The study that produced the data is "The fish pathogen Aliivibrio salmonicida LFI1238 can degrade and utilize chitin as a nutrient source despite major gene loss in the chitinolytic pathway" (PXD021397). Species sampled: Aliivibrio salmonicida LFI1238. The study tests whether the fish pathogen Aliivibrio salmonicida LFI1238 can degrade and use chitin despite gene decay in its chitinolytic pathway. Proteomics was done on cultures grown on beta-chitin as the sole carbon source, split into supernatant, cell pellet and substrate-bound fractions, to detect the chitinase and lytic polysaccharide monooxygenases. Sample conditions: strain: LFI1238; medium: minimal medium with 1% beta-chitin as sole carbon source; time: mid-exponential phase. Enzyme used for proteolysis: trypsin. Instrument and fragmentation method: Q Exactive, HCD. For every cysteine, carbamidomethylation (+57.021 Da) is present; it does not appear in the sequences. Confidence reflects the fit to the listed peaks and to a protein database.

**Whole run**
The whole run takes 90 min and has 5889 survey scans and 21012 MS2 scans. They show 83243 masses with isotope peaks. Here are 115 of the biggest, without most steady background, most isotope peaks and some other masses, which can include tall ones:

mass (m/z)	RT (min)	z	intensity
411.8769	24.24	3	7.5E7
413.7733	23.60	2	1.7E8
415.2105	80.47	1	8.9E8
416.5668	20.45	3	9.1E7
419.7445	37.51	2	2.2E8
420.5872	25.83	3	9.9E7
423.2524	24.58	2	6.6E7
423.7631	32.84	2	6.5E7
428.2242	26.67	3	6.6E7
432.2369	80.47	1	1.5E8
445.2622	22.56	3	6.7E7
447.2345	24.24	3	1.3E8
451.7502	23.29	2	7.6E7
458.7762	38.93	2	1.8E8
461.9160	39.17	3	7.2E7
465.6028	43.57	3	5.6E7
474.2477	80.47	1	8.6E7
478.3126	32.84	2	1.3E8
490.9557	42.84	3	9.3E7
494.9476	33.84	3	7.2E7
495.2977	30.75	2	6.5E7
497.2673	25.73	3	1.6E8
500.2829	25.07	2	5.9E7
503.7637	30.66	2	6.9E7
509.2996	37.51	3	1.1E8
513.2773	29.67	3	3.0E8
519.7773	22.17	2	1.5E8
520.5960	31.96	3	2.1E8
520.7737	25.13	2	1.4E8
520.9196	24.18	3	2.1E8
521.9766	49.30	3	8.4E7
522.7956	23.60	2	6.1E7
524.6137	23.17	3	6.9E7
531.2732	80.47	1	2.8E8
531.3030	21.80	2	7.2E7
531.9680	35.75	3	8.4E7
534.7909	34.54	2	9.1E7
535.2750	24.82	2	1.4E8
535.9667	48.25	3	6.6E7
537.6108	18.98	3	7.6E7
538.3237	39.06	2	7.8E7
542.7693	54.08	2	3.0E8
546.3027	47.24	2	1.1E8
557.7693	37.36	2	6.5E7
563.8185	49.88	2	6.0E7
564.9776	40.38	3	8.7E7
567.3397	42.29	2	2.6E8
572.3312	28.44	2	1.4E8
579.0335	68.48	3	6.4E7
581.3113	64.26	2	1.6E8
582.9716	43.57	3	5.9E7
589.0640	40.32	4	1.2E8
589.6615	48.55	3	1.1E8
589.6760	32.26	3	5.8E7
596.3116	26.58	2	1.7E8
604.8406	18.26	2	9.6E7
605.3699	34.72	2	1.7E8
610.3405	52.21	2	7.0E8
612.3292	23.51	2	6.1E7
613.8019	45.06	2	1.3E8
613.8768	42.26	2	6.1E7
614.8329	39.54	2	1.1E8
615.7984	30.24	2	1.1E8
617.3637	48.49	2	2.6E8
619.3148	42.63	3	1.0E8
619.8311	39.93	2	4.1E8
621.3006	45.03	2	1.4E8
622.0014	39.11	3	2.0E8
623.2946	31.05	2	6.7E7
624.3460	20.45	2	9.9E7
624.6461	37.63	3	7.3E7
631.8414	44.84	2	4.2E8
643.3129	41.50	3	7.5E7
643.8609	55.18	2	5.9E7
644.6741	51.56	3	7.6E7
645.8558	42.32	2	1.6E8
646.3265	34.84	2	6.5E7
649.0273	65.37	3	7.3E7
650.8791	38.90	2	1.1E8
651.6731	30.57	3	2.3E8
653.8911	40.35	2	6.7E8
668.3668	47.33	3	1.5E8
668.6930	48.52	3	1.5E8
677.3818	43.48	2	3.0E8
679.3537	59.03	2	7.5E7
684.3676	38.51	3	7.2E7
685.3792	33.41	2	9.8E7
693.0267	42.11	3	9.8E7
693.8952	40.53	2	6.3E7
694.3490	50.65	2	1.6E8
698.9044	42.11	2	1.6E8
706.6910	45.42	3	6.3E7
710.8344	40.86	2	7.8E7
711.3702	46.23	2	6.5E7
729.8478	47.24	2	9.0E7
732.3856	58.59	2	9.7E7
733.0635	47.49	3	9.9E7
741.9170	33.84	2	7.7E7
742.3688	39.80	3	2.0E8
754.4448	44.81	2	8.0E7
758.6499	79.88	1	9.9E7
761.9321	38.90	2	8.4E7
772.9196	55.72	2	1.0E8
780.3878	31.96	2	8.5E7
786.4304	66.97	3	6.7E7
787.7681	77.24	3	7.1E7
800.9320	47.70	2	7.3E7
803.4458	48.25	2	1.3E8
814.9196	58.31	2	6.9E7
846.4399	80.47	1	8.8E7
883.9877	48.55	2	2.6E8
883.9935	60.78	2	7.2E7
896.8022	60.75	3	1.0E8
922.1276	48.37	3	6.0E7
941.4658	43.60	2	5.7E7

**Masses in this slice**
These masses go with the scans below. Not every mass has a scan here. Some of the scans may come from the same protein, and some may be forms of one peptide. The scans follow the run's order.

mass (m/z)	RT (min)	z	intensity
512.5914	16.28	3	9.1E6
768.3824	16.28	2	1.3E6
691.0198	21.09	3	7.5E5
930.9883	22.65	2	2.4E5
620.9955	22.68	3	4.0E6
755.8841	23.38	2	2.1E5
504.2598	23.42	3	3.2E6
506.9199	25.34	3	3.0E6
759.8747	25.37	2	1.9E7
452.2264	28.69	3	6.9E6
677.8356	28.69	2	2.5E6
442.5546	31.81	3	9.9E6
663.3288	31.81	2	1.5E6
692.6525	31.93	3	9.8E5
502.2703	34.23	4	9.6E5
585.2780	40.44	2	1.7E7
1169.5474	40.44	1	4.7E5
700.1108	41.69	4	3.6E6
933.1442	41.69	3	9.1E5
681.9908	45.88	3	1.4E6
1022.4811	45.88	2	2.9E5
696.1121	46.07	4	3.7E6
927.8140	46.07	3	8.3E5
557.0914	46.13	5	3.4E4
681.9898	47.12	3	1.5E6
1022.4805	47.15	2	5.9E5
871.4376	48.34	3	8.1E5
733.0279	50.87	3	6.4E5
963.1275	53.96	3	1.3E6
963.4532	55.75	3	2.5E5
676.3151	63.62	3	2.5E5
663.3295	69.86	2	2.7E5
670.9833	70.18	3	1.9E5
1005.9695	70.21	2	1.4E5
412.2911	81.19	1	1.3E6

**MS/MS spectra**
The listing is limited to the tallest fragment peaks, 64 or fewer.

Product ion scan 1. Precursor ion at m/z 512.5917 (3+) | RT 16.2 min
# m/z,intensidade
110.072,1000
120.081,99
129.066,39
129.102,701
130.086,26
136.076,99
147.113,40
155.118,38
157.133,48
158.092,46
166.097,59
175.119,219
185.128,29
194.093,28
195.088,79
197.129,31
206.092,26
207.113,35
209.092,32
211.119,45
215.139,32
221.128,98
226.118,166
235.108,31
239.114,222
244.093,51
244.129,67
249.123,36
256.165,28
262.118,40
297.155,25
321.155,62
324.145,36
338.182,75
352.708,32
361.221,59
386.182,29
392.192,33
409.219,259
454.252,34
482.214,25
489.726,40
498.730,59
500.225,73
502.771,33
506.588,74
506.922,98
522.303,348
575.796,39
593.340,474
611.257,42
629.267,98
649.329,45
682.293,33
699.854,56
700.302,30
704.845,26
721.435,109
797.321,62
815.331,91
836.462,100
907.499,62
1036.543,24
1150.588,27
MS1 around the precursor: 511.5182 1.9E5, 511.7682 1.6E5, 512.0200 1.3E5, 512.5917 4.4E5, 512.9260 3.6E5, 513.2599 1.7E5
Candidate sequences:
#1 HTFNEADKAIAYR (99%)
Peak annotations: {"110.072": "imm H", "120.081": "imm F", "136.076": "imm Y", "157.133": "AI-CO internal", "158.092": "y1-NH3", "175.119": "y1", "185.128": "AI internal", "207.113": "AY-CO internal", "211.119": "a2", "221.128": "TF-CO internal", "235.108": "AY internal", "239.114": "b2", "244.093": "NE internal", "244.129": "DK internal", "249.123": "TF internal", "256.165": "AIA internal", "262.118": "FN internal", "321.155": "y2-NH3", "338.182": "y2", "352.708": "y6-NH3^2", "361.221": "y6^2", "386.182": "b3", "392.192": "y3-NH3", "409.219": "y3", "454.252": "y8^2", "482.214": "b4-H2O", "498.730": "b9-H2O^2", "500.225": "b4", "506.588": "prec-H2O^3", "506.922": "prec-H2O^3 13C", "522.303": "y4", "575.796": "y10^2", "593.340": "y5", "611.257": "b5-H2O", "629.267": "b5", "649.329": "y11^2", "682.293": "b6-H2O", "699.854": "y12^2", "700.302": "b6", "721.435": "y6", "797.321": "b7-H2O", "815.331": "b7", "836.462": "y7", "907.499": "y8", "1036.543": "y9", "1150.588": "y10"}

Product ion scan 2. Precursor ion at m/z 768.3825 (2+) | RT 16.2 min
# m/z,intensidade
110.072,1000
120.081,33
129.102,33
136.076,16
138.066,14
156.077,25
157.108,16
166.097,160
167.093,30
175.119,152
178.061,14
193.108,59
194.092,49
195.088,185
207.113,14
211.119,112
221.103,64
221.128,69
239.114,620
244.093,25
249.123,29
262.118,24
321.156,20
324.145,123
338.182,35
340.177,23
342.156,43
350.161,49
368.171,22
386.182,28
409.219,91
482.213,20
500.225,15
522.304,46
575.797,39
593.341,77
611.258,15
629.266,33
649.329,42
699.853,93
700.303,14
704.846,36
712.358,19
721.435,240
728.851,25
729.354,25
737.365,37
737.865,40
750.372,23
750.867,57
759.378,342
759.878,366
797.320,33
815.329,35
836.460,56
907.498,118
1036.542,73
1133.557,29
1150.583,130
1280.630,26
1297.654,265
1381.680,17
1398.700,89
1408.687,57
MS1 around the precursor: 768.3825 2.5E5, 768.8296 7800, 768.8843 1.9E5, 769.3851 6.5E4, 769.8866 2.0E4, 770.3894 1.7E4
Same neutral mass as scan 1, at another charge and at about the same time. The peaks in common include that scan's y6, y7, y8, y9, y10, y10^2, y11^2 and y12^2.
Candidate sequences:
#1 HTFNEADKAIAYR (99%)
Peak annotations: {"110.072": "imm H", "120.081": "imm F", "136.076": "imm Y", "157.108": "y1-H2O", "175.119": "y1", "211.119": "a2", "221.103": "b2-H2O", "221.128": "TF-CO internal", "239.114": "b2", "244.093": "NE internal", "249.123": "TF internal", "262.118": "FN internal", "321.156": "y2-NH3", "338.182": "y2", "368.171": "b3-H2O", "386.182": "b3", "409.219": "y3", "482.213": "b4-H2O", "500.225": "b4", "522.304": "y4", "575.797": "y10^2", "593.341": "y5", "611.258": "b5-H2O", "629.266": "b5", "649.329": "y11^2", "699.853": "y12^2", "700.303": "b6", "721.435": "y6", "759.378": "prec-H2O^2", "759.878": "prec-H2O^2 13C", "797.320": "b7-H2O", "815.329": "b7", "836.460": "y7", "907.498": "y8", "1036.542": "y9", "1133.557": "y10-NH3", "1150.583": "y10", "1280.630": "y11-NH3", "1297.654": "y11", "1381.680": "y12-NH3", "1398.700": "y12"}

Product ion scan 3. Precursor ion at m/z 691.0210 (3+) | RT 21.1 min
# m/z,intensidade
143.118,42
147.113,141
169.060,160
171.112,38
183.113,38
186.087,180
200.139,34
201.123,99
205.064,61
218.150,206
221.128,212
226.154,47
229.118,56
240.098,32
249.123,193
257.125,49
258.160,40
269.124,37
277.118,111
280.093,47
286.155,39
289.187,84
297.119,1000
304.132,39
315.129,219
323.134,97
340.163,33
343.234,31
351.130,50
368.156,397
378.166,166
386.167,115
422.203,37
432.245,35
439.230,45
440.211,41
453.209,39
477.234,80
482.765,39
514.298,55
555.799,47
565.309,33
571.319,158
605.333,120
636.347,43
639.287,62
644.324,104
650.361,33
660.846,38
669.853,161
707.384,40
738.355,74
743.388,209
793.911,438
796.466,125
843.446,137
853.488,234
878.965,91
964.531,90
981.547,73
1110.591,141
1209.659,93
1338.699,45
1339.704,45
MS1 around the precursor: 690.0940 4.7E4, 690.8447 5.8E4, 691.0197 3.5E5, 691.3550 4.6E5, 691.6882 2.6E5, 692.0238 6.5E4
Candidate sequences:
#1 EGQAVTFEVEQGPKGPQAAK (99%)
Peak annotations: {"143.118": "AV-CO internal", "147.113": "y1", "169.060": "b2-H2O", "171.112": "AV internal", "186.087": "GQ internal", "200.139": "y2-H2O", "201.123": "y2-NH3", "218.150": "y2", "221.128": "TF-CO internal", "226.154": "PK internal", "229.118": "EV internal", "249.123": "TF internal", "257.125": "GQA internal", "277.118": "FE internal", "289.187": "y3", "297.119": "b3-H2O", "315.129": "b3", "368.156": "b4-H2O", "378.166": "TFE internal", "386.167": "b4", "477.234": "VTFE internal", "482.765": "y10-NH3^2", "514.298": "y5", "555.799": "y11^2", "571.319": "y6", "605.333": "y12^2", "660.846": "y13-H2O^2", "669.853": "y13^2", "743.388": "y14^2", "793.911": "y15^2", "796.466": "y8", "843.446": "y16^2", "853.488": "y9", "878.965": "y17^2", "981.547": "y10", "1110.591": "y11", "1209.659": "y12", "1338.699": "y13", "1339.704": "y13 13C"}

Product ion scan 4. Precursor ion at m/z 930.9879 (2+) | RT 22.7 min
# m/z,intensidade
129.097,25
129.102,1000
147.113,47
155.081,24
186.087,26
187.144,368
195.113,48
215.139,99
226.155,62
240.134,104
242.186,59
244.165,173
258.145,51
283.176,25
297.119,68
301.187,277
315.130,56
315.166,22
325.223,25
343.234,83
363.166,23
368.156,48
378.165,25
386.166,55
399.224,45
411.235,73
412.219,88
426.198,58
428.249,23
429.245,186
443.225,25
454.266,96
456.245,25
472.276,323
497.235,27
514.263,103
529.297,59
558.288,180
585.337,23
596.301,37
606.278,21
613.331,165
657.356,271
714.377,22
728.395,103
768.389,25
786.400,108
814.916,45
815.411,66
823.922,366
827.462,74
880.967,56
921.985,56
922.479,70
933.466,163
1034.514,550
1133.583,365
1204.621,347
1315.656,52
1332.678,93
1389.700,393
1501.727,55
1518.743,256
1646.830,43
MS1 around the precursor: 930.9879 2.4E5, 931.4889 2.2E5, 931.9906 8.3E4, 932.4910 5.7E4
Candidate sequences:
#1 TLKEGQAVTFEVEQGPK (99%)
Peak annotations: {"129.102": "y1-H2O", "147.113": "y1", "155.081": "GP internal", "186.087": "GQ internal", "187.144": "a2", "215.139": "b2", "226.155": "y2-H2O", "240.134": "KE-H2O internal", "242.186": "LK internal", "244.165": "y2", "258.145": "KE internal", "283.176": "y3-H2O", "297.119": "EGQ-H2O internal", "301.187": "y3", "315.130": "EGQ internal", "315.166": "KEG internal", "325.223": "b3-H2O", "343.234": "b3", "378.165": "TFE internal", "386.166": "EGQA internal", "411.235": "y4-H2O", "412.219": "y4-NH3", "428.249": "LKEG internal", "429.245": "y4", "443.225": "KEGQ internal", "454.266": "b4-H2O", "456.245": "b9-NH3^2", "472.276": "b4", "529.297": "b5", "558.288": "y5", "657.356": "b6", "728.395": "b7", "768.389": "y7-H2O", "786.400": "y7", "814.916": "y15-H2O^2", "815.411": "y15-NH3^2", "823.922": "y15^2", "827.462": "b8", "921.985": "prec-H2O^2", "922.479": "prec-NH3^2", "933.466": "y8", "1034.514": "y9", "1133.583": "y10", "1204.621": "b11", "1315.656": "y12-NH3", "1332.678": "y12", "1389.700": "y13", "1501.727": "y14-NH3", "1518.743": "y14", "1646.830": "y15"}

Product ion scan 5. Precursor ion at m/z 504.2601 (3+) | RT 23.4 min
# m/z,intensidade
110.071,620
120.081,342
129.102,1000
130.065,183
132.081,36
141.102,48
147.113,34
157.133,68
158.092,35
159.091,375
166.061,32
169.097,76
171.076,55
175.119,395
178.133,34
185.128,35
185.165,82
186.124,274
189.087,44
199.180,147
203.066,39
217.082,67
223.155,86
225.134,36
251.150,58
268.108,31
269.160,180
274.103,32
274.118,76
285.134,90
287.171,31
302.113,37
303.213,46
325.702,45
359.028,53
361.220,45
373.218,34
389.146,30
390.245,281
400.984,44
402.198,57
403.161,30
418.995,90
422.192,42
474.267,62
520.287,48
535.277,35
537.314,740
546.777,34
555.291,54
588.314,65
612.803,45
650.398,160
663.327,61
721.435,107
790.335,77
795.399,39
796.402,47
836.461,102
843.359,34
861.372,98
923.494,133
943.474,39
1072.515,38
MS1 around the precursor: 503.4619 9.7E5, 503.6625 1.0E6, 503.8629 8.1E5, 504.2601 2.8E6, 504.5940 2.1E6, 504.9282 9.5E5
Candidate sequences:
#1 GKTDWSDAIFSKR (99%)
Peak annotations: {"120.081": "imm F", "157.133": "AI-CO internal", "158.092": "y1-NH3", "159.091": "imm W", "169.097": "b2-NH3", "175.119": "y1", "185.128": "AI internal", "186.124": "b2", "189.087": "TD-CO internal", "203.066": "SD internal", "217.082": "TD internal", "269.160": "y4^2", "274.103": "SDA internal", "274.118": "WS internal", "287.171": "b3", "302.113": "DW internal", "303.213": "y2", "325.702": "y5^2", "361.220": "y6^2", "373.218": "y3-NH3", "389.146": "DWS internal", "390.245": "y3", "402.198": "b4", "403.161": "TDW internal", "520.287": "y4-NH3", "537.314": "y4", "546.777": "y9-NH3^2", "555.291": "y9^2", "612.803": "y10^2", "650.398": "y5", "663.327": "y11^2", "721.435": "y6", "790.335": "b7", "836.461": "y7", "843.359": "b8-H2O", "861.372": "b8", "923.494": "y8"}

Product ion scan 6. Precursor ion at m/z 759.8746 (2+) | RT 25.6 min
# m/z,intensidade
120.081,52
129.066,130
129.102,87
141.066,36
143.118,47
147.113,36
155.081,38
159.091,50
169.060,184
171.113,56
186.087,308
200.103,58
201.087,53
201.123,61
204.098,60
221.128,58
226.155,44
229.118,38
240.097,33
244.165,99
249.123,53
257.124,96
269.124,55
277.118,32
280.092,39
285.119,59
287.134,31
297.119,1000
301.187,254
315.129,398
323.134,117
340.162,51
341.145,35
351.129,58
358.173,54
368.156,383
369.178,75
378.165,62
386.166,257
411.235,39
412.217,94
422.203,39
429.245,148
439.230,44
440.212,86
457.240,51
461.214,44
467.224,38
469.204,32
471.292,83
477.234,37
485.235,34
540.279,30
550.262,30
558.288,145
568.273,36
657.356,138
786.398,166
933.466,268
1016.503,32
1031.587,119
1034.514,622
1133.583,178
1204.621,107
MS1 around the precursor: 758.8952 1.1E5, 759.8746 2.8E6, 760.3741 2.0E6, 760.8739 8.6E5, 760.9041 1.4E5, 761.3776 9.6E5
Against scan 4, the neutral mass is about 342.23 Da lighter. Recurring here: that scan's y2, y3, y4, y5, y7, y8, y9 and y10. Shifted by that mass: that scan's b6 to 315.129 (b3 here), b7 to 386.166 (b4 here), b8 to 485.235 (b5 here).
Candidate sequences:
#1 EGQAVTFEVEQGPK (99%)
Peak annotations: {"120.081": "imm F", "129.102": "y1-H2O", "143.118": "AV-CO internal", "147.113": "y1", "155.081": "GP internal", "169.060": "b2-H2O", "171.113": "AV internal", "186.087": "GQ internal", "200.103": "QA internal", "201.123": "VT internal", "221.128": "TF-CO internal", "226.155": "y2-H2O", "229.118": "EV internal", "244.165": "y2", "249.123": "TF internal", "257.124": "GQA internal", "277.118": "FE internal", "287.134": "a3", "297.119": "b3-H2O", "301.187": "y3", "315.129": "b3", "358.173": "a4", "368.156": "b4-H2O", "378.165": "TFE internal", "386.166": "b4", "411.235": "y4-H2O", "412.217": "y4-NH3", "429.245": "y4", "457.240": "a5", "467.224": "b5-H2O", "477.234": "VTFE internal", "485.235": "b5", "540.279": "y5-H2O", "558.288": "y5", "568.273": "b6-H2O", "657.356": "y6", "786.398": "y7", "933.466": "y8", "1016.503": "y9-H2O", "1034.514": "y9", "1133.583": "y10", "1204.621": "y11"}

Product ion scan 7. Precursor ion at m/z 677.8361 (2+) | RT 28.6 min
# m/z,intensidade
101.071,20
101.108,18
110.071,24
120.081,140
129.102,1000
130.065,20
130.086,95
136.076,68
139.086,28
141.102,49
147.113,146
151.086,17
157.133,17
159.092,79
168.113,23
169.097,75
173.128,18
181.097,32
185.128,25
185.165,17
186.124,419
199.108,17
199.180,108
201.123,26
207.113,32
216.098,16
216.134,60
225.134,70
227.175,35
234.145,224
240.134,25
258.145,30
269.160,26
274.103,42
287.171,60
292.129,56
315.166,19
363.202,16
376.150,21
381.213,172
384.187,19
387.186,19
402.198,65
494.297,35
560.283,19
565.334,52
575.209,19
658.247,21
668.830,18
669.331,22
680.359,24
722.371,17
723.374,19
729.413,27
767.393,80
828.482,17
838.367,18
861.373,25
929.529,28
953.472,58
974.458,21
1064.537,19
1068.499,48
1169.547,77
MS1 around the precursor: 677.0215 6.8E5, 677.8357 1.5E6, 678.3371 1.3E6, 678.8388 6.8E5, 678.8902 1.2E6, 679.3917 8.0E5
Relative to scan 5, the neutral mass is about 156.10 Da lighter. Shared peaks include scan 5's b2, b3, b4 and b8. Moved by the same mass: that scan's y2 to 147.113 (y1 here), y3 to 234.145 (y2 here), y4 to 381.213 (y3 here), y5 to 494.297 (y4 here), y6 to 565.334 (y5 here).
Candidate sequences:
#1 GKTDWSDAIFSK (99%)
Peak annotations: {"101.108": "imm K", "120.081": "imm F", "129.102": "y1-H2O", "130.086": "y1-NH3", "147.113": "y1", "157.133": "AI-CO internal", "159.092": "imm W", "168.113": "b2-H2O", "169.097": "b2-NH3", "185.128": "AI internal", "186.124": "b2", "216.134": "y2-H2O", "234.145": "y2", "269.160": "b3-H2O", "274.103": "SDA internal", "287.171": "b3", "363.202": "y3-H2O", "381.213": "y3", "384.187": "b4-H2O", "387.186": "SDAI internal", "402.198": "b4", "494.297": "y4", "565.334": "y5", "668.830": "prec-H2O^2", "669.331": "prec-H2O^2 13C", "680.359": "y6", "767.393": "y7", "861.373": "b8", "953.472": "y8", "974.458": "b9", "1068.499": "y9", "1169.547": "y10"}

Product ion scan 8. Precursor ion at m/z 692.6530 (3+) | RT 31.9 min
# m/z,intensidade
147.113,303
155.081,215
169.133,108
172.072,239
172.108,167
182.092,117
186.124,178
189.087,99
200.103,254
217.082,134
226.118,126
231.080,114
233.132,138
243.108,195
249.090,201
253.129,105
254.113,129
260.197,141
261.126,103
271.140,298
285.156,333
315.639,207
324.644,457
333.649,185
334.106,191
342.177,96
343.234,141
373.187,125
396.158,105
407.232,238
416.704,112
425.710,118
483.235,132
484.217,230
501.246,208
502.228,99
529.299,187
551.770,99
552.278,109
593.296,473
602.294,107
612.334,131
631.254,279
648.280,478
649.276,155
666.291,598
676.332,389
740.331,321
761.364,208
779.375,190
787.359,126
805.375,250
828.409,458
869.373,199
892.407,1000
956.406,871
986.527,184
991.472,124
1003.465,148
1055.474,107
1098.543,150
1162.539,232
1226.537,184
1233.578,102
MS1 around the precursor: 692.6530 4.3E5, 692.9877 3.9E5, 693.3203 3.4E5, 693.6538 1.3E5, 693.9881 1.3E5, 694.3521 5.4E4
Candidate sequences:
#1 QAAFTM(+15.99)IAGNVSEMGEM(+31.99)IK (70%)
#2 QAAFTM(+15.99)IAGNVSEM(+31.99)GEMIK (15%)
The doubt is over which residue is modified.
Peak annotations, assuming the first: {"147.113": "y1", "172.108": "a2", "182.092": "b2-H2O", "200.103": "b2", "243.108": "AGN internal", "253.129": "b3-H2O", "254.113": "b3-NH3", "260.197": "y2", "271.140": "b3", "342.177": "AGNV internal", "396.158": "FTM(+15.99) internal", "501.246": "b5-H2O", "502.228": "b5-NH3", "602.294": "b6-CH4SO", "648.280": "b6-H2O", "666.291": "b6", "740.331": "y6", "761.364": "b7-H2O", "779.375": "b7", "869.373": "y7", "956.406": "y8", "1003.465": "b10-H2O", "1055.474": "y9", "1226.537": "y11"}

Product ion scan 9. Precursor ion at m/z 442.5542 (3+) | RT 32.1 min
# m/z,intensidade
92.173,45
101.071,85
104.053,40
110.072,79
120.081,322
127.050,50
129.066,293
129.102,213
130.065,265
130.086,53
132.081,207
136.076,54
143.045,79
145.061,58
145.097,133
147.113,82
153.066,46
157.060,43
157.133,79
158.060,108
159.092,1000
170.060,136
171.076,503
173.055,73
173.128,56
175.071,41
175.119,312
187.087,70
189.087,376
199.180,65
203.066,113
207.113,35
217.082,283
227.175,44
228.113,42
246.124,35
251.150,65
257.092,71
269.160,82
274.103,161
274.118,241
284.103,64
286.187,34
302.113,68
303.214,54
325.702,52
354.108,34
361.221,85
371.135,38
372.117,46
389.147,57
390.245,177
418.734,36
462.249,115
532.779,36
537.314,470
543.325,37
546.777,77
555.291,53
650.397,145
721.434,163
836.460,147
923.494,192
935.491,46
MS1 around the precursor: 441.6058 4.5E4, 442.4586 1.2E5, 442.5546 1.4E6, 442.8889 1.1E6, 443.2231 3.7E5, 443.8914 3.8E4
Against scan 5, the neutral mass is about 185.12 Da lighter. Recurring here: that scan's y4^2, y5, y5^2, y6, y6^2, y7, y8 and y9^2. Shifted by that mass: scan 5's b4 to 217.082 (b2 here).
Candidate sequences:
#1 TDWSDAIFSKR (99%)
Peak annotations: {"120.081": "imm F", "159.092": "imm W", "175.071": "SD-CO internal", "175.119": "y1", "189.087": "a2", "203.066": "SD internal", "217.082": "b2", "246.124": "WS-CO internal", "269.160": "y4^2", "274.103": "SDA internal", "274.118": "WS internal", "286.187": "y2-NH3", "302.113": "DW internal", "303.214": "y2", "325.702": "y5^2", "361.221": "y6^2", "371.135": "DWS-H2O internal", "389.147": "DWS internal", "390.245": "y3", "418.734": "y7^2", "462.249": "y8^2", "537.314": "y4", "546.777": "y9-NH3^2", "555.291": "y9^2", "650.397": "y5", "721.434": "y6", "836.460": "y7", "923.494": "y8"}

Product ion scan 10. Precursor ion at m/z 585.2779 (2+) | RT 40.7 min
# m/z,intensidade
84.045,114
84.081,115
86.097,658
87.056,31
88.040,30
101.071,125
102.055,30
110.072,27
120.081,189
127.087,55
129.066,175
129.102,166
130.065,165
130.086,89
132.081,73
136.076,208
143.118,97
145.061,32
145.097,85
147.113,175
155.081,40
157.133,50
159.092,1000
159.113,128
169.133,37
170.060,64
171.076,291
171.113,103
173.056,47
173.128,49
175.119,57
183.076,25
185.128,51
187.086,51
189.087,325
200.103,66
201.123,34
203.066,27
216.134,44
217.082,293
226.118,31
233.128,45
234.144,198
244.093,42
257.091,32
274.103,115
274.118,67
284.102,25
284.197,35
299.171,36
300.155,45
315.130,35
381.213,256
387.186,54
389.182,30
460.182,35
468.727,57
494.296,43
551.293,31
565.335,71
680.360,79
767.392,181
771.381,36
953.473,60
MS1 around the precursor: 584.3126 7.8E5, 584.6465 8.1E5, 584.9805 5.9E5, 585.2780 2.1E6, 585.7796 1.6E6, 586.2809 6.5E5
Compared with scan 9, the neutral mass is about 156.10 Da lighter. The peaks in common include that scan's b2. Moved by the same mass: scan 9's y2 to 147.113 (y1 here), y3 to 234.144 (y2 here), y4 to 381.213 (y3 here), y5 to 494.296 (y4 here), y6 to 565.335 (y5 here).
Candidate sequences:
#1 TDWSDAIFSK (99%)
Peak annotations: {"84.081": "imm K-NH3", "86.097": "imm L/I", "88.040": "imm D", "120.081": "imm F", "129.102": "y1-H2O", "130.086": "y1-NH3", "147.113": "y1", "157.133": "AI-CO internal", "159.092": "imm W", "185.128": "AI internal", "189.087": "a2", "203.066": "SD internal", "216.134": "y2-H2O", "217.082": "b2", "234.144": "y2", "274.103": "SDA internal", "274.118": "WS internal", "300.155": "DAI internal", "381.213": "y3", "387.186": "SDAI internal", "460.182": "WSDA internal", "468.727": "y8-NH3^2", "494.296": "y4", "565.335": "y5", "680.360": "y6", "767.392": "y7", "953.473": "y8"}

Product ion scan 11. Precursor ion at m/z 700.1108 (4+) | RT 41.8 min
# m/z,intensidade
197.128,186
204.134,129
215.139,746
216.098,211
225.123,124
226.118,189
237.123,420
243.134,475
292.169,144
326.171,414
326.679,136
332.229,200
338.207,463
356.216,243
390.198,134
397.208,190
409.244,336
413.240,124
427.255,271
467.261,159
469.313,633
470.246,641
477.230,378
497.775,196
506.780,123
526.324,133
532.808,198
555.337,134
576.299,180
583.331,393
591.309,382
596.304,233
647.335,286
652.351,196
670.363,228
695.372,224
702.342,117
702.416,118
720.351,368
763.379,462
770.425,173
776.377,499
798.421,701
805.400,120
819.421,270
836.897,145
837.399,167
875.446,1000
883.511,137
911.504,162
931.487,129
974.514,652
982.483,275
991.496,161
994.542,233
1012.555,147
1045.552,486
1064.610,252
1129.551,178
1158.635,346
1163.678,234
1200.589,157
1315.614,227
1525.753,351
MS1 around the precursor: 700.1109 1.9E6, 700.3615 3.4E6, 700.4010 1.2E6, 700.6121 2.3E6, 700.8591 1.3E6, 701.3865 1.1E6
Candidate sequences:
#1 RANQLSQLTLM(+15.99)PLDAFYVEGSDKGK (99%)
Peak annotations: {"204.134": "y2", "292.169": "b5^2", "326.171": "PLD internal", "326.679": "b6-H2O^2", "332.229": "y3", "397.208": "PLDA internal", "470.246": "b4", "497.775": "b9-H2O^2", "506.780": "b9^2", "555.337": "a5", "583.331": "b5", "591.309": "y6", "652.351": "b6-H2O", "670.363": "b6", "702.342": "y7-H2O", "720.351": "y7", "763.379": "y14^2", "770.425": "a7", "798.421": "b7", "819.421": "y8", "836.897": "y15^2", "837.399": "y15^2 13C", "883.511": "a8", "911.504": "b8", "982.483": "y9", "991.496": "y18-H2O^2", "994.542": "b9-H2O", "1012.555": "b9", "1129.551": "y10", "1200.589": "y11", "1315.614": "y12", "1525.753": "y14"}

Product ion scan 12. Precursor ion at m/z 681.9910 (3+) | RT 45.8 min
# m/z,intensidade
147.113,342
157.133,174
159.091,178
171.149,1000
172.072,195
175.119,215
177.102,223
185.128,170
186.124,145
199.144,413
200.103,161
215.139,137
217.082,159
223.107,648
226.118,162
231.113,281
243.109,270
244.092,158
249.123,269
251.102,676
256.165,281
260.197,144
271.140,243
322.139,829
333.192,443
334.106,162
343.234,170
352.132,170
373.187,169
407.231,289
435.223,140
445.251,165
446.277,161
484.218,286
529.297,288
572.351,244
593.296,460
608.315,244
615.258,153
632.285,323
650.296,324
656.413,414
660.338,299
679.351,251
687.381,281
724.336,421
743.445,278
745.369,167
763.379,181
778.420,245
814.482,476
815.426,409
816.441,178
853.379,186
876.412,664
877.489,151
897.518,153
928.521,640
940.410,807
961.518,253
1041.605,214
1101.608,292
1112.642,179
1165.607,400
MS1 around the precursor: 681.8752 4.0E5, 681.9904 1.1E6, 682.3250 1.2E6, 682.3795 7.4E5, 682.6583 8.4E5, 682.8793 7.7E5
Candidate sequences:
#1 QAAFTMIAGNVSEMGEM(+15.99)IK (99%)
Peak annotations: {"147.113": "y1", "200.103": "b2", "243.109": "AGN internal", "260.197": "y2", "271.140": "b3", "334.106": "GEM(+15.99) internal", "343.234": "y3-CH4SO", "373.187": "MIAG internal", "407.231": "y3", "529.297": "y5-CH4SO", "593.296": "y5", "632.285": "b6-H2O", "650.296": "b6", "660.338": "y6-CH4SO", "724.336": "y6", "745.369": "b7-H2O", "763.379": "b7", "853.379": "y7", "876.412": "y8-CH4SO", "940.410": "y8"}
Apparently also in the isolation window: EFNEALVHQVVVAYAAGAR (3+, m/z 682.03): y1 175.119, y5 445.251, y6 608.315, y7 679.351, y8 778.420, y9 877.489

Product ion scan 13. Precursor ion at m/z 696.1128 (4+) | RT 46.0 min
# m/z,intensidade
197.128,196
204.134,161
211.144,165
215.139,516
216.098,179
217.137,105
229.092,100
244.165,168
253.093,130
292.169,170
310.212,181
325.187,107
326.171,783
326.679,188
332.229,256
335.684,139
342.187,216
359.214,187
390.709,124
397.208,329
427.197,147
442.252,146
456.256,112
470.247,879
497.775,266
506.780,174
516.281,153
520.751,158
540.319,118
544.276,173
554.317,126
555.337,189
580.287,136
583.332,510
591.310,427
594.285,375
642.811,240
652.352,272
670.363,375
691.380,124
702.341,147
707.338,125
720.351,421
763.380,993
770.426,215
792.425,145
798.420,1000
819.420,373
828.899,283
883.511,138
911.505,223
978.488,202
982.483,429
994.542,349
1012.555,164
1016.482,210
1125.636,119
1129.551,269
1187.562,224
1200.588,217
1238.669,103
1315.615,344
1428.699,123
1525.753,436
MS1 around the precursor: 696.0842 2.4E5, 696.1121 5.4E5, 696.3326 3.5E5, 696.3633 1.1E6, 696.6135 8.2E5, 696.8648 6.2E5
Compared with scan 11, the neutral mass is about 15.99 Da lighter. Recurring here: scan 11's y7, y8, y9, y10, y11, y12, y14 and y14^2. Shifted by that mass, divided by the ion's charge: scan 11's y15^2 to 828.899.
Candidate sequences:
#1 RANQLSQLTLMPLDAFYVEGSDKGK (99%)
Peak annotations: {"197.128": "LT-H2O internal", "204.134": "y2", "211.144": "PL internal", "215.139": "LT internal", "216.098": "SQ internal", "292.169": "b5^2", "326.171": "PLD internal", "326.679": "b6-H2O^2", "332.229": "y3", "335.684": "b6^2", "342.187": "b3", "390.709": "b7-H2O^2", "397.208": "PLDA internal", "442.252": "a4", "456.256": "b8^2", "470.247": "b4", "497.775": "b9-H2O^2", "506.780": "b9^2", "516.281": "y5-H2O", "544.276": "PLDAF internal", "554.317": "b10-H2O^2", "555.337": "a5", "583.332": "b5", "591.310": "y6", "652.352": "b6-H2O", "670.363": "b6", "702.341": "y7-H2O", "707.338": "PLDAFY internal", "720.351": "y7", "763.380": "y14^2", "770.426": "a7", "798.420": "b7", "819.420": "y8", "828.899": "y15^2", "883.511": "a8", "911.505": "b8", "982.483": "y9", "994.542": "b9-H2O", "1012.555": "b9", "1125.636": "b10", "1129.551": "y10", "1200.588": "y11", "1238.669": "b11-H2O", "1315.615": "y12", "1428.699": "y13", "1525.753": "y14"}
Apparently also in the isolation window: DHFLLHYNFPPYCVGETGFVGSPK (4+, m/z 696.08): y2 244.165, b2 253.093, y7 691.380, y8 792.425, y10 978.488, b9 1187.562

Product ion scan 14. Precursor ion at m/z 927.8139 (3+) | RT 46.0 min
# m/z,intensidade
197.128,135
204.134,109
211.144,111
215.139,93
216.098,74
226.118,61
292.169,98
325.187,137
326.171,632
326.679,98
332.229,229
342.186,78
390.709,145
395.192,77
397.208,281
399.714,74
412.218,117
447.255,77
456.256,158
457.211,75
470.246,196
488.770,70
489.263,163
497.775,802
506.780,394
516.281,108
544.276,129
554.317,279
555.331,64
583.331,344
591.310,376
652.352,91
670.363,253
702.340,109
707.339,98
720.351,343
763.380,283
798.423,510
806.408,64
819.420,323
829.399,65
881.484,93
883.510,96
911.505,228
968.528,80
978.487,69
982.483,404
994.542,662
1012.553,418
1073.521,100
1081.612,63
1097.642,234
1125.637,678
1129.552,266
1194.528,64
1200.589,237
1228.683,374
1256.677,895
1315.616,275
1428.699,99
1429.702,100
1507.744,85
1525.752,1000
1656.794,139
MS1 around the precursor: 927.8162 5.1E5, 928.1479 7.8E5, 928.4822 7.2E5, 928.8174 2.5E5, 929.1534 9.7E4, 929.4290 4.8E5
The same neutral mass as scan 13, at another charge and at about the same time. Shared peaks include scan 13's y8, y9, y10, y11, y12, y13, y14 and y14^2.
Candidate sequences:
#1 RANQLSQLTLMPLDAFYVEGSDKGK (99%)
Peak annotations: {"197.128": "LT-H2O internal", "204.134": "y2", "211.144": "PL internal", "215.139": "LT internal", "216.098": "SQ internal", "292.169": "b5^2", "326.171": "PLD internal", "326.679": "b6-H2O^2", "332.229": "y3", "342.186": "b3", "390.709": "b7-H2O^2", "397.208": "PLDA internal", "399.714": "b7^2", "447.255": "y4", "456.256": "b8^2", "457.211": "MPLD internal", "470.246": "b4", "497.775": "b9-H2O^2", "506.780": "b9^2", "516.281": "y5-H2O", "544.276": "PLDAF internal", "554.317": "b10-H2O^2", "583.331": "b5", "591.310": "y6", "652.352": "b6-H2O", "670.363": "b6", "702.340": "y7-H2O", "707.339": "PLDAFY internal", "720.351": "y7", "763.380": "y14^2", "798.423": "b7", "819.420": "y8", "883.510": "a8", "911.505": "b8", "982.483": "y9", "994.542": "b9-H2O", "1012.553": "b9", "1097.642": "a10", "1125.637": "b10", "1129.552": "y10", "1200.589": "y11", "1228.683": "a11", "1256.677": "b11", "1315.616": "y12", "1428.699": "y13", "1429.702": "y13 13C", "1507.744": "y14-H2O", "1525.752": "y14", "1656.794": "y15"}

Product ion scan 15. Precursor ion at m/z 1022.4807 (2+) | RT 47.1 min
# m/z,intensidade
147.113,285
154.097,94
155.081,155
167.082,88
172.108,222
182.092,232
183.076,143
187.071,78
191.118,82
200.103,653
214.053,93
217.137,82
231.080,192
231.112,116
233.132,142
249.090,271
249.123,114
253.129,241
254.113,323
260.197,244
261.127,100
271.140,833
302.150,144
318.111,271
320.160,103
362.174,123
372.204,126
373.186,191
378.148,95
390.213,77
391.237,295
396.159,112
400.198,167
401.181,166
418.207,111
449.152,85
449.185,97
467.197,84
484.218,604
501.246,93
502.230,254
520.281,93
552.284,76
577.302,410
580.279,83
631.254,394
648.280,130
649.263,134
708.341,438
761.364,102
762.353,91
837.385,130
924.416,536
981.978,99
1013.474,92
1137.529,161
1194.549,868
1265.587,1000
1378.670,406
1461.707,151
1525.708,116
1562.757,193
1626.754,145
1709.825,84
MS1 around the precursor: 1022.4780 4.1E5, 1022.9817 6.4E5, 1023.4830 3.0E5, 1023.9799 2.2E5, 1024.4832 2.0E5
Same neutral mass as scan 12, at another charge. A modification may sit on another residue here, which would move the fragments between the two sites. Recurring here: scan 12's b2, b3, y1 and y2.
Candidate sequences:
#1 QAAFTM(+15.99)IAGNVSEMGEMIK (99%)
Peak annotations: {"147.113": "y1", "172.108": "a2", "182.092": "b2-H2O", "183.076": "b2-NH3", "187.071": "GE internal", "200.103": "b2", "231.080": "TM(+15.99)-H2O internal", "231.112": "FT-H2O internal", "233.132": "M(+15.99)I-CO internal", "249.090": "TM(+15.99) internal", "249.123": "FT internal", "253.129": "b3-H2O", "254.113": "b3-NH3", "260.197": "y2", "261.127": "M(+15.99)I internal", "271.140": "b3", "302.150": "AFT-H2O internal", "318.111": "EMG internal", "320.160": "AFT internal", "362.174": "TM(+15.99)I internal", "378.148": "FTM(+15.99)-H2O internal", "390.213": "a4", "391.237": "y3", "396.159": "FTM(+15.99) internal", "400.198": "b4-H2O", "401.181": "b4-NH3", "418.207": "b4", "449.152": "MGEM internal", "467.197": "AFTM(+15.99) internal", "501.246": "b5-H2O", "502.230": "b5-NH3", "520.281": "y4", "577.302": "y5", "648.280": "b6-H2O", "649.263": "b6-NH3", "708.341": "y6", "761.364": "b7-H2O", "762.353": "b7-NH3", "837.385": "y7", "924.416": "y8", "1013.474": "prec-H2O^2", "1137.529": "y10", "1194.549": "y11", "1265.587": "y12", "1378.670": "y13", "1461.707": "y14-CH4SO", "1525.708": "y14", "1562.757": "y15-CH4SO", "1626.754": "y15", "1709.825": "y16-CH4SO"}

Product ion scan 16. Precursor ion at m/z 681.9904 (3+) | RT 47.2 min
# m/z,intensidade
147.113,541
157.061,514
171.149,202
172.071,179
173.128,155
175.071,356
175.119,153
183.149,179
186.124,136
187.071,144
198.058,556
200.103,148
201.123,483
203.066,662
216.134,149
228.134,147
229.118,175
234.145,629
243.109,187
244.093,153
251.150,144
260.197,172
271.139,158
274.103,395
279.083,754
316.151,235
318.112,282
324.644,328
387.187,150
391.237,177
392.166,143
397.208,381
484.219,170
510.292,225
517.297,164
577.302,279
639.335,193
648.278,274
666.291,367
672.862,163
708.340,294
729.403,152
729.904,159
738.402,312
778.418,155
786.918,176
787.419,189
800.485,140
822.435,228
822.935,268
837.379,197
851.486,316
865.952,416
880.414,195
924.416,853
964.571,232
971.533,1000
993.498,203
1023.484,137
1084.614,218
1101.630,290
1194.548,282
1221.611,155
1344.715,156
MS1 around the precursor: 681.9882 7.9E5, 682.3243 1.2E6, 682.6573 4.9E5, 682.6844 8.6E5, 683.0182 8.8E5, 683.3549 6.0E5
Same precursor as scan 12. A modification may sit on another residue here, which would move the fragments between the two sites. The peaks in common include that scan's b2, b3, y1 and y2.
Candidate sequences:
#1 QAAFTM(+15.99)IAGNVSEMGEMIK (99%)
Peak annotations: {"147.113": "y1", "200.103": "b2", "243.109": "AGN internal", "260.197": "y2", "271.139": "b3", "318.112": "EMG internal", "391.237": "y3", "577.302": "y5", "648.278": "b6-H2O", "666.291": "b6", "708.340": "y6", "837.379": "y7", "924.416": "y8", "1023.484": "y9", "1194.548": "y11"}
Apparently also in the isolation window: SDLSADINEHLIVELYSK (3+, m/z 682.68): b2 203.066, y2 234.145, b3 316.151, y3 397.208, y4 510.292, y5 639.335, y6 738.402, y7 851.486, y8 964.571, y9 1101.630, y11 1344.715

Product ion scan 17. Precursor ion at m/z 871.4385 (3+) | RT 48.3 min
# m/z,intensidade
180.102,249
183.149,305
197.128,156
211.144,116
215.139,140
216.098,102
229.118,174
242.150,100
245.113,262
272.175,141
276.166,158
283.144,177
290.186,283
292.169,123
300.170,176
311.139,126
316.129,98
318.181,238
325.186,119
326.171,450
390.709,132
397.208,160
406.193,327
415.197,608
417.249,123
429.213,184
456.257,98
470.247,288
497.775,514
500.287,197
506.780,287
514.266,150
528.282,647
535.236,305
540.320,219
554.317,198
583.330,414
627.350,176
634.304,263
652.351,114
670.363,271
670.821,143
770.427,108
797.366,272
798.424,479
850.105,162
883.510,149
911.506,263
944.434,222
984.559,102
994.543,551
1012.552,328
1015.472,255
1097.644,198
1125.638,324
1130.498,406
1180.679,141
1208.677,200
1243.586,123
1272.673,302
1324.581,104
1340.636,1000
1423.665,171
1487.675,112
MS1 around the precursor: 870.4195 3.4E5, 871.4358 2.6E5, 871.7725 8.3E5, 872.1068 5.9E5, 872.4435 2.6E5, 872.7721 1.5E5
Relative to scan 11, the neutral mass is about 185.12 Da lighter. Recurring here: scan 11's b4, b5, b5^2, b6, b7, b8, b9 and b9^2. Shifted by that mass: scan 11's y6 to 406.193 (y4 here), y7 to 535.236 (y5 here), y8 to 634.304 (y6 here), y9 to 797.366 (y7 here), y10 to 944.434 (y8 here).
Candidate sequences:
#1 RANQLSQLTLM(+15.99)PLDAFYVEGSDK (99%)
Peak annotations: {"183.149": "PL-CO internal", "197.128": "LT-H2O internal", "211.144": "PL internal", "215.139": "LT internal", "216.098": "SQ internal", "229.118": "LD internal", "242.150": "QL internal", "245.113": "y2-NH3", "283.144": "FY-CO internal", "292.169": "b5^2", "311.139": "FY internal", "326.171": "PLD internal", "390.709": "b7-H2O^2", "397.208": "PLDA internal", "406.193": "y4", "456.257": "b8^2", "470.247": "b4", "497.775": "b9-H2O^2", "506.780": "b9^2", "535.236": "y5", "554.317": "b10-H2O^2", "583.330": "b5", "634.304": "y6", "652.351": "b6-H2O", "670.363": "b6", "670.821": "y12^2", "770.427": "a7", "797.366": "y7", "798.424": "b7", "850.105": "prec-CH4SO^3", "883.510": "a8", "911.506": "b8", "944.434": "y8", "984.559": "a9", "994.543": "b9-H2O", "1012.552": "b9", "1015.472": "y9", "1097.644": "a10", "1125.638": "b10", "1130.498": "y10", "1208.677": "b11-CH4SO", "1243.586": "y11", "1272.673": "b11", "1340.636": "y12", "1423.665": "y13-CH4SO", "1487.675": "y13"}

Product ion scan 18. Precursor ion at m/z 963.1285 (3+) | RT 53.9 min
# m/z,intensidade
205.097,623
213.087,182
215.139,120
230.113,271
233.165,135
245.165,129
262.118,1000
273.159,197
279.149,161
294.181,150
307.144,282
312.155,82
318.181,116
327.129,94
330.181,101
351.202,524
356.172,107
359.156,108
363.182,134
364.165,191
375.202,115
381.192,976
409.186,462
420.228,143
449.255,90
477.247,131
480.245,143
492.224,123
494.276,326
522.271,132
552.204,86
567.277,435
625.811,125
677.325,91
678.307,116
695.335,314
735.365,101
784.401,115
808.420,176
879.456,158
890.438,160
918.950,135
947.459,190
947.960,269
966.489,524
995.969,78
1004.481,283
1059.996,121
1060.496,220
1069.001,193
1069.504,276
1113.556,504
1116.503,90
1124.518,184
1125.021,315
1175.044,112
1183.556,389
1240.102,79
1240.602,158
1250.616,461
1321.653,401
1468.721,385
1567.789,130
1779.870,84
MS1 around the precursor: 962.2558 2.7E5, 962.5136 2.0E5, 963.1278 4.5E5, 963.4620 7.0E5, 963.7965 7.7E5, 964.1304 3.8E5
Candidate sequences:
#1 GFGFITQENGGPDVFAHFSAIQSEGFK (99%)
Peak annotations: {"205.097": "b2", "213.087": "PD internal", "215.139": "IT internal", "230.113": "TQ internal", "262.118": "b3", "294.181": "y2", "312.155": "PDV internal", "318.181": "GFI internal", "327.129": "GGPD internal", "351.202": "y3", "356.172": "FAH internal", "359.156": "TQE internal", "381.192": "a4", "409.186": "b4", "480.245": "y4", "494.276": "a5", "522.271": "b5", "567.277": "y5", "625.811": "y11^2", "677.325": "y6-H2O", "678.307": "y6-NH3", "695.335": "y6", "784.401": "y14^2", "808.420": "y7", "879.456": "y8", "890.438": "y16^2", "918.950": "y17^2", "947.459": "y18^2", "947.960": "y18^2 13C", "966.489": "y9", "1004.481": "y19^2", "1059.996": "y20-H2O^2", "1060.496": "y20-NH3^2", "1069.001": "y20^2", "1069.504": "y20^2 13C", "1113.556": "y10", "1124.518": "y21-NH3^2", "1125.021": "y21-NH3^2 13C", "1175.044": "y22-NH3^2", "1183.556": "y22^2", "1240.102": "y23^2", "1240.602": "y23^2 13C", "1250.616": "y11", "1321.653": "y12", "1468.721": "y13", "1567.789": "y14", "1779.870": "y16"}

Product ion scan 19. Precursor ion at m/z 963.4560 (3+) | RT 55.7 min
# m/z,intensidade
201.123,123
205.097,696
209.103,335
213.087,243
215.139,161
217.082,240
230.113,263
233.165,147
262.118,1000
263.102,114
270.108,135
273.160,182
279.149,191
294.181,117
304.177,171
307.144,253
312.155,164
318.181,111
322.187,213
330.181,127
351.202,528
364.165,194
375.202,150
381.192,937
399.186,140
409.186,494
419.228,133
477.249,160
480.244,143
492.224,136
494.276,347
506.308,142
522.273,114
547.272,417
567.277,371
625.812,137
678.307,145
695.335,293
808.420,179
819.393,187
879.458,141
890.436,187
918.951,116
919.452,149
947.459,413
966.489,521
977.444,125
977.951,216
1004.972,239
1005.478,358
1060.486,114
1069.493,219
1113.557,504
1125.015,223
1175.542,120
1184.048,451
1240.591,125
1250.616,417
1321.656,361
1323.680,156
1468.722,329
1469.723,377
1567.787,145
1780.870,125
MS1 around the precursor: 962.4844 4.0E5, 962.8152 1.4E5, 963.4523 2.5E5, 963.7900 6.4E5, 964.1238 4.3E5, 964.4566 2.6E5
Against scan 18, the neutral mass is about 0.98 Da heavier. Shared peaks include that scan's y11, y11^2, y12, y13, y14, y16^2, y17^2 and y18^2. Moved by the same mass, divided by the ion's charge: that scan's y19^2 to 1004.972, y20^2 to 1069.493, y22^2 to 1184.048, y23^2 to 1240.591.
Candidate sequences:
#1 GFGFITQEN(+0.98)GGPDVFAHFSAIQSEGFK (99%)
Peak annotations: {"205.097": "b2", "209.103": "AH internal", "213.087": "PD internal", "215.139": "IT internal", "217.082": "SE internal", "230.113": "TQ internal", "262.118": "b3", "270.108": "GPD internal", "294.181": "y2", "312.155": "PDV internal", "318.181": "GFI internal", "351.202": "y3", "381.192": "a4", "409.186": "b4", "419.228": "GFIT internal", "480.244": "y4", "494.276": "a5", "522.273": "b5", "567.277": "y5", "625.812": "y11^2", "678.307": "y6-NH3", "695.335": "y6", "808.420": "y7", "879.458": "y8", "890.436": "y16^2", "918.951": "y17^2", "919.452": "y17^2 13C", "947.459": "y18^2", "966.489": "y9", "977.444": "b9-H2O", "1004.972": "y19^2", "1005.478": "y19^2 13C", "1060.486": "y20-H2O^2", "1069.493": "y20^2", "1113.557": "y10", "1125.015": "y21-NH3^2", "1175.542": "y22-NH3^2", "1184.048": "y22^2", "1240.591": "y23^2", "1250.616": "y11", "1321.656": "y12", "1468.722": "y13", "1469.723": "y13 13C", "1567.787": "y14"}

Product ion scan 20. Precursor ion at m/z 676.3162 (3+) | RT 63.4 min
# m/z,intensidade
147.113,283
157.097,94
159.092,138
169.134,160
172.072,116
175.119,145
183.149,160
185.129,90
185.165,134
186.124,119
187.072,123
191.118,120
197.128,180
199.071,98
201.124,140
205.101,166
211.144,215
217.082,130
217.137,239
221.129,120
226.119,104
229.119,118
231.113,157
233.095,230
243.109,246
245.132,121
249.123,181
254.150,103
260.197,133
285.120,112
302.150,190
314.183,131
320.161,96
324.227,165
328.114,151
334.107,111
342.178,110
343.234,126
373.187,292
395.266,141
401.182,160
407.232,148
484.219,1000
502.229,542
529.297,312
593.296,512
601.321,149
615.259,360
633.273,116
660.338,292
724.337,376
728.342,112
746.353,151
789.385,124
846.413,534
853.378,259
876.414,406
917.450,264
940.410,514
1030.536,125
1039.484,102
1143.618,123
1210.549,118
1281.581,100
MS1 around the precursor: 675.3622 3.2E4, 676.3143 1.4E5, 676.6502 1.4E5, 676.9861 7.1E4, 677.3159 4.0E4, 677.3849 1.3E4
Compared with scan 15, this peptide measures about 17.02 Da lighter. Recurring here: that scan's y1 and y2. Shifted by that mass: scan 15's b4 to 401.182.
Candidate sequences:
#1 (-17.03)-QAAFTMIAGNVSEMGEM(+15.99)IK (99%)
Peak annotations: {"147.113": "y1", "226.119": "a3", "243.109": "AGN internal", "260.197": "y2", "302.150": "AFT-H2O internal", "320.161": "AFT internal", "334.107": "GEM(+15.99) internal", "342.178": "AGNV internal", "343.234": "y3-CH4SO", "373.187": "a4", "401.182": "b4", "407.232": "y3", "484.219": "b5-H2O", "502.229": "b5", "529.297": "y5-CH4SO", "593.296": "y5", "615.259": "b6-H2O", "633.273": "b6", "660.338": "y6-CH4SO", "724.337": "y6", "728.342": "b7-H2O", "746.353": "b7", "789.385": "y7-CH4SO", "853.378": "y7", "876.414": "y8-CH4SO", "940.410": "y8", "1039.484": "y9", "1210.549": "y11", "1281.581": "y12"}

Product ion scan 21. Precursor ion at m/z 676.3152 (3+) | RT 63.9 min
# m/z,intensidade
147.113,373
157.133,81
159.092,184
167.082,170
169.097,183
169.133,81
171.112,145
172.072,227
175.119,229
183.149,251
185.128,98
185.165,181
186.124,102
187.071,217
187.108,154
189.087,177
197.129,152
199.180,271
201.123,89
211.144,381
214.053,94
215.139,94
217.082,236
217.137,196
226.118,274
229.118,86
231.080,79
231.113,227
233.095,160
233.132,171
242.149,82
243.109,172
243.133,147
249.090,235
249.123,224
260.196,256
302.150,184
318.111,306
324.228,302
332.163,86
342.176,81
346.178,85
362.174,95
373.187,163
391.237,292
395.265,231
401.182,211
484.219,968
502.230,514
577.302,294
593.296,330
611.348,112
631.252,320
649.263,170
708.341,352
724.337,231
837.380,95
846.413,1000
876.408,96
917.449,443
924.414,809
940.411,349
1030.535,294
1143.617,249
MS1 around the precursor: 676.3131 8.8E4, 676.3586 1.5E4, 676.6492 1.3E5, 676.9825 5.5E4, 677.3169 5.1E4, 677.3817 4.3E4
Same precursor as scan 20 and at about the same time. A modification may sit on another residue here, which would move the fragments between the two sites. Recurring here: that scan's b4, b5, y1 and y2.
Candidate sequences:
#1 (-17.03)-QAAFTM(+15.99)IAGNVSEMGEMIK (99%)
Peak annotations: {"147.113": "y1", "226.118": "a3", "242.149": "IAG internal", "243.109": "AGN internal", "260.196": "y2", "318.111": "EMG internal", "332.163": "M(+15.99)IA internal", "342.176": "AGNV internal", "362.174": "TM(+15.99)I internal", "373.187": "a4", "391.237": "y3", "401.182": "b4", "484.219": "b5-H2O", "502.230": "b5", "577.302": "y5", "631.252": "b6-H2O", "649.263": "b6", "708.341": "y6", "837.380": "y7", "924.414": "y8"}

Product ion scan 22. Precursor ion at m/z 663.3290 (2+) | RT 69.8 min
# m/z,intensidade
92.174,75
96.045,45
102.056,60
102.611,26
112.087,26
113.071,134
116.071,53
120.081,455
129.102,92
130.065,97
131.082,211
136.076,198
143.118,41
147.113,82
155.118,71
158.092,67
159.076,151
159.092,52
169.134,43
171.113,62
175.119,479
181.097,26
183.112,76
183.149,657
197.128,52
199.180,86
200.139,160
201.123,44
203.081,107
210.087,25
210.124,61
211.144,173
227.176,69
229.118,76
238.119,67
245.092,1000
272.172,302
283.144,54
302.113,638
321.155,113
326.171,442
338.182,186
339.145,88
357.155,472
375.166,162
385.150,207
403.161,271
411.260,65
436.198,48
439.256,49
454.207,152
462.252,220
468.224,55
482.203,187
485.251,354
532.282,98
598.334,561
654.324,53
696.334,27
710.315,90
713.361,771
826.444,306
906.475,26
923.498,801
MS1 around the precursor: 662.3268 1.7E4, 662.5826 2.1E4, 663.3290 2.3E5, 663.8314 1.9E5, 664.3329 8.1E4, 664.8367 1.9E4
Same neutral mass as scan 9, at another charge, but 38 min later. Recurring here: that scan's y1, y8 and y8^2.
Candidate sequences:
#1 TDWSDAIFSKR (60%)
Peak annotations: {"112.087": "imm R-NH3", "120.081": "imm F", "158.092": "y1-NH3", "159.092": "imm W", "175.119": "y1", "375.166": "a3", "385.150": "b3-H2O", "403.161": "b3", "462.252": "y8^2", "654.324": "prec-H2O^2", "906.475": "y8-NH3", "923.498": "y8"}

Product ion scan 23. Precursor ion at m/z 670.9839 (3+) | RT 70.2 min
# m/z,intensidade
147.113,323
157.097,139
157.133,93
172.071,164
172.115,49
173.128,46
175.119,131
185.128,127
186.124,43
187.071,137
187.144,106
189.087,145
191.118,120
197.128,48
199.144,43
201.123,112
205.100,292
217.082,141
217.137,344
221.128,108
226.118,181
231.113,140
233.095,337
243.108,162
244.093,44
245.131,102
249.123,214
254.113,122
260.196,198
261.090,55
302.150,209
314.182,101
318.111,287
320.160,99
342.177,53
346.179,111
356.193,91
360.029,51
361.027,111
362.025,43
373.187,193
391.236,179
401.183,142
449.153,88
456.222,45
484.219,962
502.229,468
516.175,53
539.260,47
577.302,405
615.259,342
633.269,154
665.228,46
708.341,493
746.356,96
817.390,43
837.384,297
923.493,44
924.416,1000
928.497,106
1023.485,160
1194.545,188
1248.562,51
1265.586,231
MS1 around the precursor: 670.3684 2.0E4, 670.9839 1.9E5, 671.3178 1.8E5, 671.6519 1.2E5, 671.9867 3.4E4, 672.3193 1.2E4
Against scan 21, this peptide measures about 15.99 Da lighter. Recurring here: scan 21's b5, y1, y2, y3, y5, y6, y7 and y8. Shifted by that mass: scan 21's b6 to 633.269.
Candidate sequences:
#1 (-17.03)-QAAFTMIAGNVSEMGEMIK (99%)
Peak annotations: {"147.113": "y1", "157.133": "IA-CO internal", "172.071": "GN internal", "185.128": "IA internal", "187.071": "GE internal", "189.087": "SE-CO internal", "205.100": "TM-CO internal", "217.082": "SE internal", "217.137": "MI-CO internal", "221.128": "FT-CO internal", "226.118": "a3", "231.113": "FT-H2O internal", "233.095": "TM internal", "243.108": "AGN internal", "245.131": "MI internal", "249.123": "FT internal", "254.113": "b3", "260.196": "y2", "261.090": "EM internal", "302.150": "AFT-H2O internal", "318.111": "EMG internal", "320.160": "AFT internal", "342.177": "AGNV internal", "346.179": "TMI internal", "356.193": "IAGN internal", "373.187": "a4", "391.236": "y3", "401.183": "b4", "449.153": "MGEM internal", "484.219": "b5-H2O", "502.229": "b5", "577.302": "y5", "615.259": "b6-H2O", "633.269": "b6", "708.341": "y6", "746.356": "b7", "817.390": "b8", "837.384": "y7", "924.416": "y8", "1023.485": "y9", "1194.545": "y11", "1248.562": "y12-NH3", "1265.586": "y12"}

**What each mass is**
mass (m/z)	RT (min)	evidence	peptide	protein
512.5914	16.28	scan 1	HTFNEADKAIAYR	Cytochrome c (B6ER86)
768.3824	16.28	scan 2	HTFNEADKAIAYR	Cytochrome c (B6ER86)
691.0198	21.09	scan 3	EGQAVTFEVEQGPKGPQAAK	Cold shock-like protein (B6ERN5)
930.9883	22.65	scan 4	TLKEGQAVTFEVEQGPK	Cold shock-like protein (B6ERN5)
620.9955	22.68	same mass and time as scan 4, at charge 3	TLKEGQAVTFEVEQGPK	Cold shock-like protein (B6ERN5)
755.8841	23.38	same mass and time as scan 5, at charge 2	GKTDWSDAIFSKR	Cytochrome c (B6ER86)
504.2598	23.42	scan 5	GKTDWSDAIFSKR	Cytochrome c (B6ER86)
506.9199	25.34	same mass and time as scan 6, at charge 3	EGQAVTFEVEQGPK	Cold shock-like protein (B6ERN5)
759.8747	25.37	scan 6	EGQAVTFEVEQGPK	Cold shock-like protein (B6ERN5)
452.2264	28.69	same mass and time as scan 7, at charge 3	GKTDWSDAIFSK	Cytochrome c (B6ER86)
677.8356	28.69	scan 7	GKTDWSDAIFSK	Cytochrome c (B6ER86)
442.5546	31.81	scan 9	TDWSDAIFSKR	Cytochrome c (B6ER86)
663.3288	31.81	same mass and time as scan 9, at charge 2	TDWSDAIFSKR	Cytochrome c (B6ER86)
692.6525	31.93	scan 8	QAAFTM(+15.99)IAGNVSEMGEM(+31.99)IK (site uncertain)	Cytochrome c (B6ER86)
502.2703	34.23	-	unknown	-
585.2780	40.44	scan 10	TDWSDAIFSK	Cytochrome c (B6ER86)
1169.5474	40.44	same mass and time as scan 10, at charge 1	TDWSDAIFSK	Cytochrome c (B6ER86)
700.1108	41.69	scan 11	RANQLSQLTLM(+15.99)PLDAFYVEGSDKGK	Cytochrome c (B6ER86)
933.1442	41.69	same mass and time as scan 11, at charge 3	RANQLSQLTLM(+15.99)PLDAFYVEGSDKGK	Cytochrome c (B6ER86)
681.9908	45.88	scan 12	QAAFTMIAGNVSEMGEM(+15.99)IK	Cytochrome c (B6ER86)
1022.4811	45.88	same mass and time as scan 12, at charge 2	QAAFTMIAGNVSEMGEM(+15.99)IK	Cytochrome c (B6ER86)
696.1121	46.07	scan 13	RANQLSQLTLMPLDAFYVEGSDKGK	Cytochrome c (B6ER86)
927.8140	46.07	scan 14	RANQLSQLTLMPLDAFYVEGSDKGK	Cytochrome c (B6ER86)
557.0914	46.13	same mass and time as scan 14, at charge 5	RANQLSQLTLMPLDAFYVEGSDKGK	Cytochrome c (B6ER86)
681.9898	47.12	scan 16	QAAFTM(+15.99)IAGNVSEMGEMIK	Cytochrome c (B6ER86)
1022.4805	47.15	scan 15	QAAFTM(+15.99)IAGNVSEMGEMIK	Cytochrome c (B6ER86)
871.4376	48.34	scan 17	RANQLSQLTLM(+15.99)PLDAFYVEGSDK	Cytochrome c (B6ER86)
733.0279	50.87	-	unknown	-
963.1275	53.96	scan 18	GFGFITQENGGPDVFAHFSAIQSEGFK	Cold shock-like protein (B6ERN5)
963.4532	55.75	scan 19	GFGFITQEN(+0.98)GGPDVFAHFSAIQSEGFK	Cold shock-like protein (B6ERN5)
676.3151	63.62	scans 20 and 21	(-17.03)-QAAFTMIAGNVSEMGEM(+15.99)IK	Cytochrome c (B6ER86)
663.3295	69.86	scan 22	TDWSDAIFSKR (uncertain)	Cytochrome c (B6ER86), if the peptide is right
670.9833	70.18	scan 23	(-17.03)-QAAFTMIAGNVSEMGEMIK	Cytochrome c (B6ER86)
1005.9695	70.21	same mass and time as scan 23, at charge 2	(-17.03)-QAAFTMIAGNVSEMGEMIK	Cytochrome c (B6ER86)
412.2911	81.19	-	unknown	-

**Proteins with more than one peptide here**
- Scans 1, 2, 5, 7, 8, 9, 10, 11, 12, 13, 14, 15, 16, 17, 20, 21 and 23: 8 peptides of Cytochrome c (VSAL_II0462, B6ER86). These scans cover residues 26-94 of its 155 residues. Scan 22 may belong here too.
- Scans 3, 4, 6, 18 and 19: 4 peptides of Cold shock-like protein (VSAL_II0614, B6ERN5). These scans cover residues 16-65 of its 69 residues.